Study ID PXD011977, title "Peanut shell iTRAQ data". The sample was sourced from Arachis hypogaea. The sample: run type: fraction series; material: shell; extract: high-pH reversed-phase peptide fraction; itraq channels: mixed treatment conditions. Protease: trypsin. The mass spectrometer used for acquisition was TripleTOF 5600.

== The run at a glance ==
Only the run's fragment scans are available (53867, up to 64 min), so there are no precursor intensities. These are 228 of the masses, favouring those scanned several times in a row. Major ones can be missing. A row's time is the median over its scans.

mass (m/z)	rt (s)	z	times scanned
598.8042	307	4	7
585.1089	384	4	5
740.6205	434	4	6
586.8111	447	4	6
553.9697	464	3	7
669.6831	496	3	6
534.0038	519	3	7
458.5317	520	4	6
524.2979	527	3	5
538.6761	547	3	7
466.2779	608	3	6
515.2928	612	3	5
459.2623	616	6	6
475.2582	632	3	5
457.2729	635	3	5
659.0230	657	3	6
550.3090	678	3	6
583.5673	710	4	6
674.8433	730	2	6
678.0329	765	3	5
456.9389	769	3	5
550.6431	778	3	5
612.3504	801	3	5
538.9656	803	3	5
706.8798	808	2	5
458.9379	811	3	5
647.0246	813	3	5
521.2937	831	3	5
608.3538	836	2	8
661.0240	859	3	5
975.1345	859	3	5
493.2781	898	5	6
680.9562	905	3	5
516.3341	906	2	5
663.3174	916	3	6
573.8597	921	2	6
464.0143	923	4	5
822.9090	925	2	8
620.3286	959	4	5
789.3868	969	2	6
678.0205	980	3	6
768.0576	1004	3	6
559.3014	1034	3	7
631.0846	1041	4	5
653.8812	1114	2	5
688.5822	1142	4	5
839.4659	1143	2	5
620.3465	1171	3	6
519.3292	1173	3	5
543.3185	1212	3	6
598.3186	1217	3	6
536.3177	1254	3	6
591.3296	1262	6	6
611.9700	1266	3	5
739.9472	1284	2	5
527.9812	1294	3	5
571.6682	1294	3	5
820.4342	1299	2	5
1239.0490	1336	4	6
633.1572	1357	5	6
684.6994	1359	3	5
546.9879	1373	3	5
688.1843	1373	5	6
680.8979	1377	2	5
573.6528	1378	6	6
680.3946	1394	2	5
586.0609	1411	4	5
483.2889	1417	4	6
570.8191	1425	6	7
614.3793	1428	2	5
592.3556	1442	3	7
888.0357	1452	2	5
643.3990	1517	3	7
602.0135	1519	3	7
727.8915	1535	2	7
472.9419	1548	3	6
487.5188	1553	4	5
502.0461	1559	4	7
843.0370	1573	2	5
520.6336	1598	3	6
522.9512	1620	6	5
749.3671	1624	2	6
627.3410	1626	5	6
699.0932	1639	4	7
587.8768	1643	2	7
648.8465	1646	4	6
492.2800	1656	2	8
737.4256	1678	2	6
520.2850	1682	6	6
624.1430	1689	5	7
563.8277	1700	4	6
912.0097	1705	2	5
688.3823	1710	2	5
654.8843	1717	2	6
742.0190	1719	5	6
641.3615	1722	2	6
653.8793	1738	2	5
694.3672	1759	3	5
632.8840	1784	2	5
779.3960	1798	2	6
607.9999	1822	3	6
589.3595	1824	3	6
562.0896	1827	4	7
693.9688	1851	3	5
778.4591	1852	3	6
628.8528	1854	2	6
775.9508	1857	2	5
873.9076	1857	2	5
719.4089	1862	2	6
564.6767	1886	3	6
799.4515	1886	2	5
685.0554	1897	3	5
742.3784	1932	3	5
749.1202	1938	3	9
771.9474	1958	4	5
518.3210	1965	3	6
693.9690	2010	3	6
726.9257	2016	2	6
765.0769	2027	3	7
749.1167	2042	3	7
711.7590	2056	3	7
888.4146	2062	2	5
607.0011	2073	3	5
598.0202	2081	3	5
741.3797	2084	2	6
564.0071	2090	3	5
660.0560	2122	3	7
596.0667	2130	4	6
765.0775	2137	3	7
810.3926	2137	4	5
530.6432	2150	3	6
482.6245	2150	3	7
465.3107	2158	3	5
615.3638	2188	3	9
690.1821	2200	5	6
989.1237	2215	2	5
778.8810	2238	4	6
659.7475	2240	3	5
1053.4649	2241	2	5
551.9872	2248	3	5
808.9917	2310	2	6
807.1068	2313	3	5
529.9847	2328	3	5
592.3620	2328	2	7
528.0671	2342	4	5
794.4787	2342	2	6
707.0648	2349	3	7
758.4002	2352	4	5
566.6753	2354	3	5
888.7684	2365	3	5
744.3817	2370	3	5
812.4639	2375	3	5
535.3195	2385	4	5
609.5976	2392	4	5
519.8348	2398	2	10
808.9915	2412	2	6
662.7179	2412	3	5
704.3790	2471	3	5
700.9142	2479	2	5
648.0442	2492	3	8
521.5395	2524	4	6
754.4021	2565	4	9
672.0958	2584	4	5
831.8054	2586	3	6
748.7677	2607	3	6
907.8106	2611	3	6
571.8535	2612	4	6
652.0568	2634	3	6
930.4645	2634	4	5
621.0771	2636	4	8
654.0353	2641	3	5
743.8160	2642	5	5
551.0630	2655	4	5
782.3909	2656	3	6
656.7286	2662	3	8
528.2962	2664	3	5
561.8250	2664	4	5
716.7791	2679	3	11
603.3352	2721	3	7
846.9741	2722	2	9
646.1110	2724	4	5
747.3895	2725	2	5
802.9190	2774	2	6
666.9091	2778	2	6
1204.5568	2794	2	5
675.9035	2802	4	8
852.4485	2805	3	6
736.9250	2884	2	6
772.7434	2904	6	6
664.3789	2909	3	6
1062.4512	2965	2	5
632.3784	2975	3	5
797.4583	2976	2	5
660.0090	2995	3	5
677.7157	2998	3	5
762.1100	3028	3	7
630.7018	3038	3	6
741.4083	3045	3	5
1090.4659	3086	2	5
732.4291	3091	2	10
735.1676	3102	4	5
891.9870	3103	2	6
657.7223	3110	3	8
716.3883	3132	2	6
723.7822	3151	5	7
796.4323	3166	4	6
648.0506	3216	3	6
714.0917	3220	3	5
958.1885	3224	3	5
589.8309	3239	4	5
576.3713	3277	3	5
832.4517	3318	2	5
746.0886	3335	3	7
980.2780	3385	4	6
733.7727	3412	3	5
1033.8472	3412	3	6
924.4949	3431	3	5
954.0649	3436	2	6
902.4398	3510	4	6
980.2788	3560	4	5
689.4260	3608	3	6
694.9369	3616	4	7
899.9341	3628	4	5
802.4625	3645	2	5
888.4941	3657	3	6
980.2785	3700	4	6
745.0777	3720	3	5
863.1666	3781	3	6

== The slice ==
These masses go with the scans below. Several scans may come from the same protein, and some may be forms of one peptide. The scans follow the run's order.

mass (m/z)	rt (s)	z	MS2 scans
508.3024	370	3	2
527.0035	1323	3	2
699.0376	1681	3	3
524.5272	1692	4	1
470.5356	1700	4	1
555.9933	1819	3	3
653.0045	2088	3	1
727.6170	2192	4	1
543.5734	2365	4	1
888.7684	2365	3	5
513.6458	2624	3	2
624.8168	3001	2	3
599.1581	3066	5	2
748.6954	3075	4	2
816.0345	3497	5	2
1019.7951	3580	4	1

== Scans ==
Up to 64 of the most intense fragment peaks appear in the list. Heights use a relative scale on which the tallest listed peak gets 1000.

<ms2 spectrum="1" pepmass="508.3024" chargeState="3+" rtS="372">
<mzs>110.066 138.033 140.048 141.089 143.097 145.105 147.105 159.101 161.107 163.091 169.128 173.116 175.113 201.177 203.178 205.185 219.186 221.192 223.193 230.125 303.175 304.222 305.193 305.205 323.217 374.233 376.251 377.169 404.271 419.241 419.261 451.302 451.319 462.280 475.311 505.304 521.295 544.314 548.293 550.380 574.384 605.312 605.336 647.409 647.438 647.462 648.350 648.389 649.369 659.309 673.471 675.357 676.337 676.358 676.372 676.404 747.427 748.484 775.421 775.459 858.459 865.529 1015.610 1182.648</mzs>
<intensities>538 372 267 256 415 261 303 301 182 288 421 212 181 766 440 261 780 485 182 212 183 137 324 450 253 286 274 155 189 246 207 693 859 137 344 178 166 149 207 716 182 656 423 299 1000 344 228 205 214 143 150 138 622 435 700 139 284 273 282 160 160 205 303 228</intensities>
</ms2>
Match: (+304.21)-NEGAVTPVK(+304.21) - 0.99
From: Cysteine proteinase (Ahy_A07g034559, A0A445CC66)
Identified fragments:
451.32 → y1 +K(+304.21)
550.38 → y2 +V
647.44 → y3 +P
748.48 → y4 +T
419.26 → b1 +(+304.21)-N
548.29 → b2 +E
605.31 → b3 +G
676.36 → b4 +A
775.42 → b5 +V
544.31 → y8-17^2
858.46 → b6-18
747.43 → a5

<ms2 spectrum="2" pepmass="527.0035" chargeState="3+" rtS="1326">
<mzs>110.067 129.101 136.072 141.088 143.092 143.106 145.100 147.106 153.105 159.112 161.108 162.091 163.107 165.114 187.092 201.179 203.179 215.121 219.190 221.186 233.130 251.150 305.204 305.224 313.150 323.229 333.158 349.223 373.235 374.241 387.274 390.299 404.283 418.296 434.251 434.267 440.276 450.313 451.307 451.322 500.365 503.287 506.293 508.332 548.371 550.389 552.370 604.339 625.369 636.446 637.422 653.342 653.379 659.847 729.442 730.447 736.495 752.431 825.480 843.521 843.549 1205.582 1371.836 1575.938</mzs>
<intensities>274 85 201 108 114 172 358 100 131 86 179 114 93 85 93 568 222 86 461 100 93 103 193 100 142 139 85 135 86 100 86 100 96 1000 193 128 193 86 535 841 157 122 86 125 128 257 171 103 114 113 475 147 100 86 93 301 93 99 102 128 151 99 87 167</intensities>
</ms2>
Match: (+304.21)-IPTGGLVSVK(+304.21) - 0.85
From: RNA cytidine acetyltransferase (Ahy_A03g011984, A0A445DS91)
Identified fragments:
451.32 → y1 +K(+304.21)
550.39 → y2 +V
637.42 → y3 +S
736.50 → y4 +V
418.30 → b1 +(+304.21)-I
730.45 → b5
843.52 → b6 +L
390.30 → a1
313.15 → PTGG internal

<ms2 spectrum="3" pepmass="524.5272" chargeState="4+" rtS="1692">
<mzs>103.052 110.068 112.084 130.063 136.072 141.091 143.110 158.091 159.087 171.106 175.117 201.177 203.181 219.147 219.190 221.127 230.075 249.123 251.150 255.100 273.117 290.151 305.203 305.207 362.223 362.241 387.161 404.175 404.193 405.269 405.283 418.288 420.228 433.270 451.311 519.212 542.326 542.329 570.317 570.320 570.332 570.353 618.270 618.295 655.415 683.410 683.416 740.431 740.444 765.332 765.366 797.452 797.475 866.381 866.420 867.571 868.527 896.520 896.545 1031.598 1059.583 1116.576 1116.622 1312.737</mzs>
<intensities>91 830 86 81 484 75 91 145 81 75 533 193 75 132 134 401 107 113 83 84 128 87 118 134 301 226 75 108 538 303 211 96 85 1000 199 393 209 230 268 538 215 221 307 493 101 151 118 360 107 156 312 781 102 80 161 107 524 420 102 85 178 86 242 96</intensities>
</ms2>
Match: (+304.21)-GAHLGGVYGLTFVDNDR - 0.99
From: Uncharacterized protein (Ahy_A09g042154, A0A445BEX1)
Identified fragments:
175.12 → y1 +R
290.15 → y2 +D
404.19 → y3 +N
519.21 → y4 +D
618.30 → y5 +V
765.37 → y6 +F
362.24 → b1 +(+304.21)-G
433.27 → b2 +A
570.33 → b3 +H
683.42 → b4 +L
740.43 → b5 +G
797.45 → b6 +G
896.52 → b7 +V
1059.58 → b8 +Y
1116.62 → b9 +G
158.09 → y1-17
273.12 → y2-17
387.16 → y3-17
1312.74 → b11-18
405.28 → a2
542.33 → a3
868.53 → a7
1031.60 → a8
221.13 → TF-28 internal
230.08 → DN internal
249.12 → TF internal
251.15 → HL internal

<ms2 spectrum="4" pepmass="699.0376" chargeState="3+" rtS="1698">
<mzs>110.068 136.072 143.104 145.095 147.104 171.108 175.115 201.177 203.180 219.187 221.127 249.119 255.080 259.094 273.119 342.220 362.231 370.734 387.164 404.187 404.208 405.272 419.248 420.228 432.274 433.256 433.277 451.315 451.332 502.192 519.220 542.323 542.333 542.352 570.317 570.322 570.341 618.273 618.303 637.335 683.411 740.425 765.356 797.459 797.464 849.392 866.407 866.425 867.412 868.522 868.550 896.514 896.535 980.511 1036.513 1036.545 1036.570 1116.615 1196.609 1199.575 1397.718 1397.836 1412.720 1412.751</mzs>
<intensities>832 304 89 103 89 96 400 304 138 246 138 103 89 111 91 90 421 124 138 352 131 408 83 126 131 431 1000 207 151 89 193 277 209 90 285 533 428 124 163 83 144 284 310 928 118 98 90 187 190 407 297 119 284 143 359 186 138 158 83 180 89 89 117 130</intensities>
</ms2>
Same neutral mass as scan 3, at another charge and at about the same time. Shared peaks include that scan's b4, b5, b6, b7, b9, y3, y4 and y6.
Match: (+304.21)-GAHLGGVYGLTFVDNDR - 0.99
From: Uncharacterized protein (Ahy_A09g042154, A0A445BEX1)
Identified fragments:
404.19 → y3 +NDR
519.22 → y4 +D
618.27 → y5 +V
765.36 → y6 +F
866.41 → y7 +T
1036.51 → y9 +GL
1199.58 → y10 +Y
362.23 → b1 +(+304.21)-G
433.28 → b2 +A
570.32 → b3 +H
683.41 → b4 +L
740.43 → b5 +G
797.46 → b6 +G
896.54 → b7 +V
1116.62 → b9 +YG
273.12 → y2-17
387.16 → y3-17
502.19 → y4-17
405.27 → a2
542.33 → a3

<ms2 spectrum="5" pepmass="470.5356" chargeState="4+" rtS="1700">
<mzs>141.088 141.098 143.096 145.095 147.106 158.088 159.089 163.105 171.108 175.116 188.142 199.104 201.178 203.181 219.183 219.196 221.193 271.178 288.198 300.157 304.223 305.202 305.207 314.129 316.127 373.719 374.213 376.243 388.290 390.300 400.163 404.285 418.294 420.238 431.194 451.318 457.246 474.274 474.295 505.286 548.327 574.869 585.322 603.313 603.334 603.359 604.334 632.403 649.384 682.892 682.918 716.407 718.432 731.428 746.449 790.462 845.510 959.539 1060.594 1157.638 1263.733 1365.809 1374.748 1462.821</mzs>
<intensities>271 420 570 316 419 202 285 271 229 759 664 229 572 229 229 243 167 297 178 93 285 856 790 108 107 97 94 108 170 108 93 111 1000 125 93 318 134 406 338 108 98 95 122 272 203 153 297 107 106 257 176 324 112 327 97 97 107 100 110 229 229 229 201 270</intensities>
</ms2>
Match: (+304.21)-IPTDK(+304.21)IEWIR - 0.99
From: 5-oxoprolinase (Ahy_B10g101217, A0A444WYV4)
Identified fragments:
175.12 → y1 +R
288.20 → y2 +I
474.27 → y3 +W
603.33 → y4 +E
716.41 → y5 +I
574.87 → y6^2 +K(+304.21)
1263.73 → y7 +D
682.89 → y8^2 +T
418.29 → b1 +(+304.21)-I
731.43 → b4 +PTD
271.18 → y2-17
585.32 → y4-18
390.30 → a1
649.38 → TDK(+304.21) internal
790.46 → DK(+304.21)IE internal

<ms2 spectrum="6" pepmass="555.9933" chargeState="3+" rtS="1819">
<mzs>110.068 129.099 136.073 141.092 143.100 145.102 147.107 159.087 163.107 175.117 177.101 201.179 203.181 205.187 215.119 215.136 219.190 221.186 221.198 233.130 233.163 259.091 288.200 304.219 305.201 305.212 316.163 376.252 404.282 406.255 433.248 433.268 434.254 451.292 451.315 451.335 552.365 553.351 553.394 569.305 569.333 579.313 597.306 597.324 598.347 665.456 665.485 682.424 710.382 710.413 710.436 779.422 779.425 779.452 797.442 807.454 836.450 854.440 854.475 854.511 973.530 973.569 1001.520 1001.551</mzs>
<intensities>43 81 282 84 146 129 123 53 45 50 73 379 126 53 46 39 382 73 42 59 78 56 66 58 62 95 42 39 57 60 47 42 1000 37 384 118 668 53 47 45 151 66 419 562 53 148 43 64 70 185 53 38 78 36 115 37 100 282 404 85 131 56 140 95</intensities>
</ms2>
Match: (+304.21)-EYLSGFITK(+304.21) - 0.99
From: 5-oxoprolinase (Ahy_B10g101217, A0A444WYV4)
Identified fragments:
451.32 → y1 +K(+304.21)
552.37 → y2 +T
665.46 → y3 +I
434.25 → b1 +(+304.21)-E
597.32 → b2 +Y
710.41 → b3 +L
797.44 → b4 +S
854.44 → b5 +G
1001.52 → b6 +F
579.31 → b2-18
779.43 → b4-18
836.45 → b5-18
406.26 → a1
569.33 → a2
973.53 → a6
136.07 → immonium Y
305.21 → intact tag

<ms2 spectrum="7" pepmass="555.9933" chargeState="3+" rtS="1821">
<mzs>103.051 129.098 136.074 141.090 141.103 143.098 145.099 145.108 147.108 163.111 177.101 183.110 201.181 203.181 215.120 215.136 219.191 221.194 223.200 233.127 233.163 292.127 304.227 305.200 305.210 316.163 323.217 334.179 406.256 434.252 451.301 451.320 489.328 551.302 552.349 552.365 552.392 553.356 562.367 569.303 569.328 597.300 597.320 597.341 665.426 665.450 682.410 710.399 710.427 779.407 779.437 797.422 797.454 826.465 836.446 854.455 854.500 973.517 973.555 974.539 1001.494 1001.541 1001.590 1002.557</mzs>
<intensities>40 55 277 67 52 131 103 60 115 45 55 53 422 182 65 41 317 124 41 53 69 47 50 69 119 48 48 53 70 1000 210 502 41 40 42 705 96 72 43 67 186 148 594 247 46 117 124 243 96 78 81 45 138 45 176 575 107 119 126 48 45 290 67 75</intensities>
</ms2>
Same precursor as scan 6 and at about the same time. The peaks in common include that scan's b1, b2, b3, b5, b6, y1, y2 and y3.
Match: (+304.21)-EYLSGFITK(+304.21) - 0.99
From: 5-oxoprolinase (Ahy_B10g101217, A0A444WYV4)
Identified fragments:
451.32 → y1 +K(+304.21)
552.37 → y2 +T
665.45 → y3 +I
434.25 → b1 +(+304.21)-E
597.32 → b2 +Y
710.40 → b3 +L
797.42 → b4 +S
854.46 → b5 +G
1001.54 → b6 +F
779.44 → b4-18
836.45 → b5-18
406.26 → a1
569.33 → a2
682.41 → a3
826.47 → a5
292.13 → SGF internal
136.07 → immonium Y
305.21 → intact tag

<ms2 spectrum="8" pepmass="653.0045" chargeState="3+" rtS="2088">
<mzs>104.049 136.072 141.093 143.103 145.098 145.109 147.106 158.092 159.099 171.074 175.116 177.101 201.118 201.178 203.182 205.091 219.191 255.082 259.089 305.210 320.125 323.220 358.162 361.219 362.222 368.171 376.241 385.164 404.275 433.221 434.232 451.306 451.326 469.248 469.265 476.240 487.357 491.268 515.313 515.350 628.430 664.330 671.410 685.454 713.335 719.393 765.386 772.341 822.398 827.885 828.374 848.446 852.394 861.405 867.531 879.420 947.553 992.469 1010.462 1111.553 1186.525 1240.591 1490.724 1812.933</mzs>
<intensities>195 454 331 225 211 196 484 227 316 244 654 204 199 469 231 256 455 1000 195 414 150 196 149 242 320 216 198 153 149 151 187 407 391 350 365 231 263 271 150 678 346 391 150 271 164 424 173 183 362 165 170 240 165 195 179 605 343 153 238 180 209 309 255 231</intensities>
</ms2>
Match: (+304.21)-PLIGFDMGGTSTDVSR - 0.99
From: 5-oxoprolinase (Ahy_B10g101217, A0A444WYV4)
Identified fragments:
175.12 → y1 +R
361.22 → y3 +VS
476.24 → y4 +D
664.33 → y6 +ST
765.39 → y7 +T
822.40 → y8 +G
879.42 → y9 +G
1010.46 → y10 +M
515.35 → b2 +(+304.21)-PL
628.43 → b3 +I
685.45 → b4 +G
947.55 → b6 +FD
158.09 → y1-17
861.41 → y9-18
487.36 → a2
320.13 → GFD internal

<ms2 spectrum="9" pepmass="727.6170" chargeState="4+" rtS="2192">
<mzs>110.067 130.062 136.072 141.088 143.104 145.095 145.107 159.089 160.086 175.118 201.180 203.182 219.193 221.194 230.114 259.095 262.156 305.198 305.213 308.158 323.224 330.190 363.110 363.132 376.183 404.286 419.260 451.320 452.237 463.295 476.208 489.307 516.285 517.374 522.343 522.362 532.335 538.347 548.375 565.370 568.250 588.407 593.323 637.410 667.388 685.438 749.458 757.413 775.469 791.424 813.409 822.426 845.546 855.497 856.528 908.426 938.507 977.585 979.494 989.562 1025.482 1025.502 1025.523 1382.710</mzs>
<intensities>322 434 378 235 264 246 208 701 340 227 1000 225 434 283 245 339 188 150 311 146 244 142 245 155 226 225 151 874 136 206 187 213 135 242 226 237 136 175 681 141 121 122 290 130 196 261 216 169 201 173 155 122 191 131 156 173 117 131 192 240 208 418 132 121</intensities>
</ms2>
Match: (+304.21)-NQGSC(+57.02)GAC(+57.02)WAFSATGAIEGINK(+304.21) - 0.60
From: Cysteine proteinase (Ahy_A07g034559, A0A445CC66), if the peptide is right
Identified fragments:
451.32 → y1 +K(+304.21)
565.37 → y2 +N
977.59 → y6
489.31 → y6^2
419.26 → b1 +(+304.21)-N
908.43 → b6
305.21 → intact tag

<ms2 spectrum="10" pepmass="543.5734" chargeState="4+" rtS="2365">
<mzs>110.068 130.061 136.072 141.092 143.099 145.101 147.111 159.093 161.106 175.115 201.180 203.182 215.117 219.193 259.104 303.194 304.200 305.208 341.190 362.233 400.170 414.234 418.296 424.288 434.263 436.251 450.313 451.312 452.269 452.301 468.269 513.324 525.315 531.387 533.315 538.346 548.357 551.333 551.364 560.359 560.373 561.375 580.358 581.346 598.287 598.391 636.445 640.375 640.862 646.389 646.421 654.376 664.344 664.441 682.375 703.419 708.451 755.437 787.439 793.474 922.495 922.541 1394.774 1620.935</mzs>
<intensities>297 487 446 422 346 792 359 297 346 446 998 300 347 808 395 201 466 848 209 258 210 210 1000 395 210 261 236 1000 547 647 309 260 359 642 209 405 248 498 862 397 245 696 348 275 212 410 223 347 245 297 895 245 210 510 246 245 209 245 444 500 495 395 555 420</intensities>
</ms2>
Match: (+304.21)-FVILDVRPEAEFK(+304.21) - 0.95
From: Rhodanese domain-containing protein (Ahy_A07g034176, A0A445CB69)
Identified fragments:
451.31 → y1 +K(+304.21)
598.39 → y2 +F
640.38 → y8^2
1394.77 → y9 +D
1620.94 → y11 +IL
664.44 → b3 +(+304.21)-FVI
787.44 → b11^2
646.42 → b3-18
424.29 → a1
636.45 → a3

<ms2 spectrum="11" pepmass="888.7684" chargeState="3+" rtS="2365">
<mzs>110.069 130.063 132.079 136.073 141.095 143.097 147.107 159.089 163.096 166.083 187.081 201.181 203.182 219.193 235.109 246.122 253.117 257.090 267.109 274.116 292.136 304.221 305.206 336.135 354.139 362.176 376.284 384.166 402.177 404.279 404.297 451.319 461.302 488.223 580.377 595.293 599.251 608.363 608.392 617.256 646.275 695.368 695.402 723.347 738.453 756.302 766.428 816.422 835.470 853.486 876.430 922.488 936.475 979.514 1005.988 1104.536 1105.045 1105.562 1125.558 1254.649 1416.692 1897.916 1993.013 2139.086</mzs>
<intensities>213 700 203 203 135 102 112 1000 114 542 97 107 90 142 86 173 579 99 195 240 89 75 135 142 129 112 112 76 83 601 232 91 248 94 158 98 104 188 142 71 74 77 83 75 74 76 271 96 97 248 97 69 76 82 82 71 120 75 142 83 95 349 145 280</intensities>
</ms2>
Match: not identified

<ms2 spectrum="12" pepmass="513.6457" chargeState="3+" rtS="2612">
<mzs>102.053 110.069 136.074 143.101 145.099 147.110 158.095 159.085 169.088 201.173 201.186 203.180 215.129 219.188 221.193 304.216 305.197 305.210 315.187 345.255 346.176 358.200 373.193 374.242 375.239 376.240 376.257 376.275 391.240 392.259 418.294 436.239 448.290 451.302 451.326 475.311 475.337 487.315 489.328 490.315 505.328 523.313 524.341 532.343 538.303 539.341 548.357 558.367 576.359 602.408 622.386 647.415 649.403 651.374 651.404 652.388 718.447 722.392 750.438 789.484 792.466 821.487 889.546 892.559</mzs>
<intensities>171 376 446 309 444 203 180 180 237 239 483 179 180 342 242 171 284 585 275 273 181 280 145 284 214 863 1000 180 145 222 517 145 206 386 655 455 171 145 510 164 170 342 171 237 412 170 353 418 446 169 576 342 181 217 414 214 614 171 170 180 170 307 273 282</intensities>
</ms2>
Match: (+304.21)-AVTAAAVIYSLR - 0.99
From: a variant or close relative of 5-oxoprolinase (Ahy_B10g101217, A0A444WYV4)
Identified fragments:
375.24 → y3 +SLR
538.30 → y4 +Y
651.37 → y5 +I
750.44 → y6 +V
821.49 → y7 +A
376.26 → b1 +(+304.21)-A
475.31 → b2 +V
576.36 → b3 +T
647.42 → b4 +A
718.45 → b5 +A
789.48 → b6 +A
158.10 → y1-17
558.37 → b3-18
136.07 → immonium Y

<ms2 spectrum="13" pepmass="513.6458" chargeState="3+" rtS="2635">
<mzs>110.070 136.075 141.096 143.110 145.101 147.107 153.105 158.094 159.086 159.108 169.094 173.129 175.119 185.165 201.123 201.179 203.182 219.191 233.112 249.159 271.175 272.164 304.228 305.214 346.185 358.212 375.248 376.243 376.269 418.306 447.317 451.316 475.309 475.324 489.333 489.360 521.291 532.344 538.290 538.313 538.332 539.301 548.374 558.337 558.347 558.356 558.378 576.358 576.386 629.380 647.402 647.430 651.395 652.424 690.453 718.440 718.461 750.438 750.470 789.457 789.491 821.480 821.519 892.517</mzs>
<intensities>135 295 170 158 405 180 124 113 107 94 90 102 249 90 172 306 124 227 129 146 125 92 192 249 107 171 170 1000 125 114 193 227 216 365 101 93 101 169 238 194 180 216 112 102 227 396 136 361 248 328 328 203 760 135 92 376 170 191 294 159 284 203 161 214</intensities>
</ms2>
The same precursor as scan 12 and at about the same time. Recurring here: that scan's b3, b4, b5, b6, y4, y6 and y7.
Match: (+304.21)-AVTAAAVIYSLR - 0.99
From: a variant or close relative of 5-oxoprolinase (Ahy_B10g101217, A0A444WYV4)
Identified fragments:
175.12 → y1 +R
538.29 → y4 +YSL
651.40 → y5 +I
750.44 → y6 +V
821.48 → y7 +A
892.52 → y8 +A
376.24 → b1 +(+304.21)-A
475.32 → b2 +V
576.36 → b3 +T
647.40 → b4 +A
718.44 → b5 +A
789.49 → b6 +A
158.09 → y1-17
271.18 → y2-17
358.21 → y3-17
558.36 → b3-18
629.38 → b4-18
447.32 → a2
548.37 → a3
173.13 → VT-28 internal
201.12 → VT internal
136.08 → immonium Y
305.21 → intact tag

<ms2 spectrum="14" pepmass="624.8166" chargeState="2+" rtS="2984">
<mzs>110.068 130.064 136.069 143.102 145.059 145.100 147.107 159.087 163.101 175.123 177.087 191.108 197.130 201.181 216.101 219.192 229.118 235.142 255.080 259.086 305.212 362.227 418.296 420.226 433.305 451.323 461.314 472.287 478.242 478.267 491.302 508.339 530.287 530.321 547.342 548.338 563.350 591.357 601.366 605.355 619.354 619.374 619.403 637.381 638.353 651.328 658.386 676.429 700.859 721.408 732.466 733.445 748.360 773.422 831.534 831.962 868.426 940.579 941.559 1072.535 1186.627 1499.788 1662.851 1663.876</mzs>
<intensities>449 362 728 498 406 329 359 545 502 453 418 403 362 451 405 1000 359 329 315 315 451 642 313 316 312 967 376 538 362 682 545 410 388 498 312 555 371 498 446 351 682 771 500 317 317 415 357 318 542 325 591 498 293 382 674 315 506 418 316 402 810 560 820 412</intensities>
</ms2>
Match: (+304.21)-WFTEFGSA - 0.85
From: Katanin p60 ATPase-containing subunit A1 (KATNA1, A0A445CIK0)
Identified fragments:
177.09 → y2 +SA
491.30 → b1 +(+304.21)-W
638.35 → b2 +F
1072.54 → b6
216.10 → y3-18
721.41 → b3-18
305.21 → intact tag

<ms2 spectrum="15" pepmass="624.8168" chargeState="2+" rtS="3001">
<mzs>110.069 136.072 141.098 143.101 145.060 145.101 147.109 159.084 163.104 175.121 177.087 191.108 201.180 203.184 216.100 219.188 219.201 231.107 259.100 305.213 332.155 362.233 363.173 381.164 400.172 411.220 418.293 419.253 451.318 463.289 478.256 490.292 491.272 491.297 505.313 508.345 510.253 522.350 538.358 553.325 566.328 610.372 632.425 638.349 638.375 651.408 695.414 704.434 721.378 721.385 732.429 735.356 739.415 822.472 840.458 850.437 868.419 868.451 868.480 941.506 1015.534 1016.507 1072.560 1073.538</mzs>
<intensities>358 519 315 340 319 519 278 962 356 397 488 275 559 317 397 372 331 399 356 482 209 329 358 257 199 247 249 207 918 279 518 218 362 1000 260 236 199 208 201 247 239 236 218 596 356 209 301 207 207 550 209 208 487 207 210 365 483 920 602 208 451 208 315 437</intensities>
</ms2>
The same precursor as scan 14 and at about the same time. Shared peaks include that scan's b1, b2 and y2.
Match: (+304.21)-WFTEFGSA - 0.99
From: Katanin p60 ATPase-containing subunit A1 (KATNA1, A0A445CIK0)
Identified fragments:
177.09 → y2 +SA
491.30 → b1 +(+304.21)-W
638.35 → b2 +F
739.42 → b3 +T
868.45 → b4 +E
1015.53 → b5 +F
1072.56 → b6 +G
216.10 → y3-18
363.17 → y4-18
721.39 → b3-18
850.44 → b4-18
463.29 → a1
610.37 → a2
840.46 → a4

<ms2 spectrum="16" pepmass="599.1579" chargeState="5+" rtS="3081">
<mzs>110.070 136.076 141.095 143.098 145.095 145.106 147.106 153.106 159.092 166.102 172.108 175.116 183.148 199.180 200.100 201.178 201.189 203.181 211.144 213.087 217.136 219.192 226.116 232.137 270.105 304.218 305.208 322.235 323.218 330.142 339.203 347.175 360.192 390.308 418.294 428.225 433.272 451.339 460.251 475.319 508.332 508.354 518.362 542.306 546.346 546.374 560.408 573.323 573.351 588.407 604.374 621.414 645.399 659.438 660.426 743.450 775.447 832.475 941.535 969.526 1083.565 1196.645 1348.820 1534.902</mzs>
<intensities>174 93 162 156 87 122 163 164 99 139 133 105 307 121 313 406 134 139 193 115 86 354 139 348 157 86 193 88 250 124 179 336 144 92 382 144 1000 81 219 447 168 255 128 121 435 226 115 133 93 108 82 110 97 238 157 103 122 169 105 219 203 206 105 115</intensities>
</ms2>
Match: no peptide assigned

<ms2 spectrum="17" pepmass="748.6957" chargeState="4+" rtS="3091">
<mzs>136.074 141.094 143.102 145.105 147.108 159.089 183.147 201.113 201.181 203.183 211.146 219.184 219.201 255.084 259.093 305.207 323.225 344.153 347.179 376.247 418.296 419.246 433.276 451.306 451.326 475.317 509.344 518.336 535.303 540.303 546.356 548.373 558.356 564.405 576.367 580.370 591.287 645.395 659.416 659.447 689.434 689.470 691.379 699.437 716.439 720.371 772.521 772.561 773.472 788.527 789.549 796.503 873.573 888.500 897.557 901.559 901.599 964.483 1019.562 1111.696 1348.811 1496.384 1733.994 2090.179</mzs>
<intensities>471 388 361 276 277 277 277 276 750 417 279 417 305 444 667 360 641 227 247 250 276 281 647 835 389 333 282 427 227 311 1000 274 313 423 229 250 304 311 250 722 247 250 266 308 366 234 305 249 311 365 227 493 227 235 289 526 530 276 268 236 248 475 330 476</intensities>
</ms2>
Match: (+304.21)-QILIEPIFAK(+304.21)WIQSAHGK(+304.21) - 0.95
From: photosystem I (Ahy_A08g038877, A0A445BUL7)
Identified fragments:
451.33 → y1 +K(+304.21)
645.40 → y3 +HG
716.44 → y4 +A
1733.99 → y10
433.28 → b1 +(+304.21)-Q
546.36 → b2 +I
659.45 → b3 +L
772.52 → b4 +I
901.56 → b5 +E
1111.70 → b7 +PI
873.57 → a5
159.09 → immonium W

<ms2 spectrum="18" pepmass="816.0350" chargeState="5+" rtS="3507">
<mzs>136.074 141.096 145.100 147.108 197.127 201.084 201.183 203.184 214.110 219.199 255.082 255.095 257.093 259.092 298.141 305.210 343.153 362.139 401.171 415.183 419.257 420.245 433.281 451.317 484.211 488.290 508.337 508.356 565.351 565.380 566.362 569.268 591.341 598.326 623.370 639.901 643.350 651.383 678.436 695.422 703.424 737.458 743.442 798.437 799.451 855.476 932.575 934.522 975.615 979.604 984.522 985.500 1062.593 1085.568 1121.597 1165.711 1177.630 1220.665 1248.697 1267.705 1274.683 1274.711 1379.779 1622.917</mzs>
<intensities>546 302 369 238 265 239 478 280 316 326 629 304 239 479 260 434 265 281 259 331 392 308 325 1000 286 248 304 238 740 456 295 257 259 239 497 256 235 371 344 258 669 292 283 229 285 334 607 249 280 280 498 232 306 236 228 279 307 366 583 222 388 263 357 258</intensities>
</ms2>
Match: (+304.21)-QAFFGETQAEGGFDANVVATANILESATPVIDGK(+304.21) - 0.90
From: 23 kDa subunit of oxygen evolving system of photosystem II (Ahy_A07g031437, A0A445C3W5)
Identified fragments:
451.32 → y1 +K(+304.21)
508.34 → y2 +G
623.37 → y3 +D
932.58 → y6 +PVI
433.28 → b1 +(+304.21)-Q
651.38 → b3 +AF
798.44 → b4 +F
855.48 → b5 +G
984.52 → b6 +E
1085.57 → b7 +T

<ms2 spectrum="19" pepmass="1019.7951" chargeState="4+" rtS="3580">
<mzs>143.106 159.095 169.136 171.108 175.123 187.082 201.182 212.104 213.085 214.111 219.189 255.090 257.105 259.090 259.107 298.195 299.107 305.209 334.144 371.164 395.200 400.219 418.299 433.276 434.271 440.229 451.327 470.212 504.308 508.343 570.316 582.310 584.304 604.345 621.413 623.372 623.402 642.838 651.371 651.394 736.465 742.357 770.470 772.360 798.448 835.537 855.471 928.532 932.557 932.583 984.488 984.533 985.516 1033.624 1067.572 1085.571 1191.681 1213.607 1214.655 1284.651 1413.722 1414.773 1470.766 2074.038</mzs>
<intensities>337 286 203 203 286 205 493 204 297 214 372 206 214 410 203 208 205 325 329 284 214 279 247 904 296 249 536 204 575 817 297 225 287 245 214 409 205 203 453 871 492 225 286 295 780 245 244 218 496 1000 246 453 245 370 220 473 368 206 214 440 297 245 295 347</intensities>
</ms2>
Same neutral mass as scan 18, in a different charge state. The peaks in common include scan 18's b1, b3, b4, b5, b7, y2, y3 and y6.
Match: (+304.21)-QAFFGETQAEGGFDANVVATANILESATPVIDGK(+304.21) - 0.90
From: 23 kDa subunit of oxygen evolving system of photosystem II (Ahy_A07g031437, A0A445C3W5)
Identified fragments:
508.34 → y2 +GK(+304.21)
623.37 → y3 +D
736.47 → y4 +I
932.58 → y6 +PV
1033.62 → y7 +T
1191.68 → y9 +SA
433.28 → b1 +(+304.21)-Q
504.31 → b2 +A
651.37 → b3 +F
798.45 → b4 +F
855.47 → b5 +G
1085.57 → b7 +ET
1213.61 → b8 +Q
1284.65 → b9 +A
1413.72 → b10 +E
334.14 → FGE internal
400.22 → TANI internal

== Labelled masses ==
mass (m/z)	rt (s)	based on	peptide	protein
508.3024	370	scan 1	(+304.21)-NEGAVTPVK(+304.21)	Cysteine proteinase (A0A445CC66)
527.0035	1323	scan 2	(+304.21)-IPTGGLVSVK(+304.21)	RNA cytidine acetyltransferase (A0A445DS91)
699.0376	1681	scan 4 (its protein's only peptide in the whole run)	(+304.21)-GAHLGGVYGLTFVDNDR	Uncharacterized protein (A0A445BEX1) (rests on one peptide)
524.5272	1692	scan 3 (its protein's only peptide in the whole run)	(+304.21)-GAHLGGVYGLTFVDNDR	Uncharacterized protein (A0A445BEX1) (rests on one peptide)
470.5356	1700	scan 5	(+304.21)-IPTDK(+304.21)IEWIR	5-oxoprolinase (A0A444WYV4)
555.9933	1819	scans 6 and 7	(+304.21)-EYLSGFITK(+304.21)	5-oxoprolinase (A0A444WYV4)
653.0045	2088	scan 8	(+304.21)-PLIGFDMGGTSTDVSR	5-oxoprolinase (A0A444WYV4)
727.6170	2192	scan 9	(+304.21)-NQGSC(+57.02)GAC(+57.02)WAFSATGAIEGINK(+304.21) (uncertain)	Cysteine proteinase (A0A445CC66), if the peptide is right
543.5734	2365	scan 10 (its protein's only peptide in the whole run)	(+304.21)-FVILDVRPEAEFK(+304.21)	Rhodanese domain-containing protein (A0A445CB69) (rests on one peptide)
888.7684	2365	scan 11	unknown	-
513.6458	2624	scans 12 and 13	(+304.21)-AVTAAAVIYSLR	a variant or close relative of 5-oxoprolinase (A0A444WYV4)
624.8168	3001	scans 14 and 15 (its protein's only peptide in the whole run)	(+304.21)-WFTEFGSA	KATNA1 (rests on one peptide)
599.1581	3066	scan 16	unknown	-
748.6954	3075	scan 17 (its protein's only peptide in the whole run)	(+304.21)-QILIEPIFAK(+304.21)WIQSAHGK(+304.21)	photosystem I (A0A445BUL7) (rests on one peptide)
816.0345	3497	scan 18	(+304.21)-QAFFGETQAEGGFDANVVATANILESATPVIDGK(+304.21)	23 kDa subunit of oxygen evolving system of photosystem II (A0A445C3W5)
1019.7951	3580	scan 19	(+304.21)-QAFFGETQAEGGFDANVVATANILESATPVIDGK(+304.21)	23 kDa subunit of oxygen evolving system of photosystem II (A0A445C3W5)

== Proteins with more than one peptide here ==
- Scans 5, 6, 7, 8, 12 and 13: 4 peptides of 5-oxoprolinase (Ahy_B10g101217, A0A444WYV4) or of its close relatives.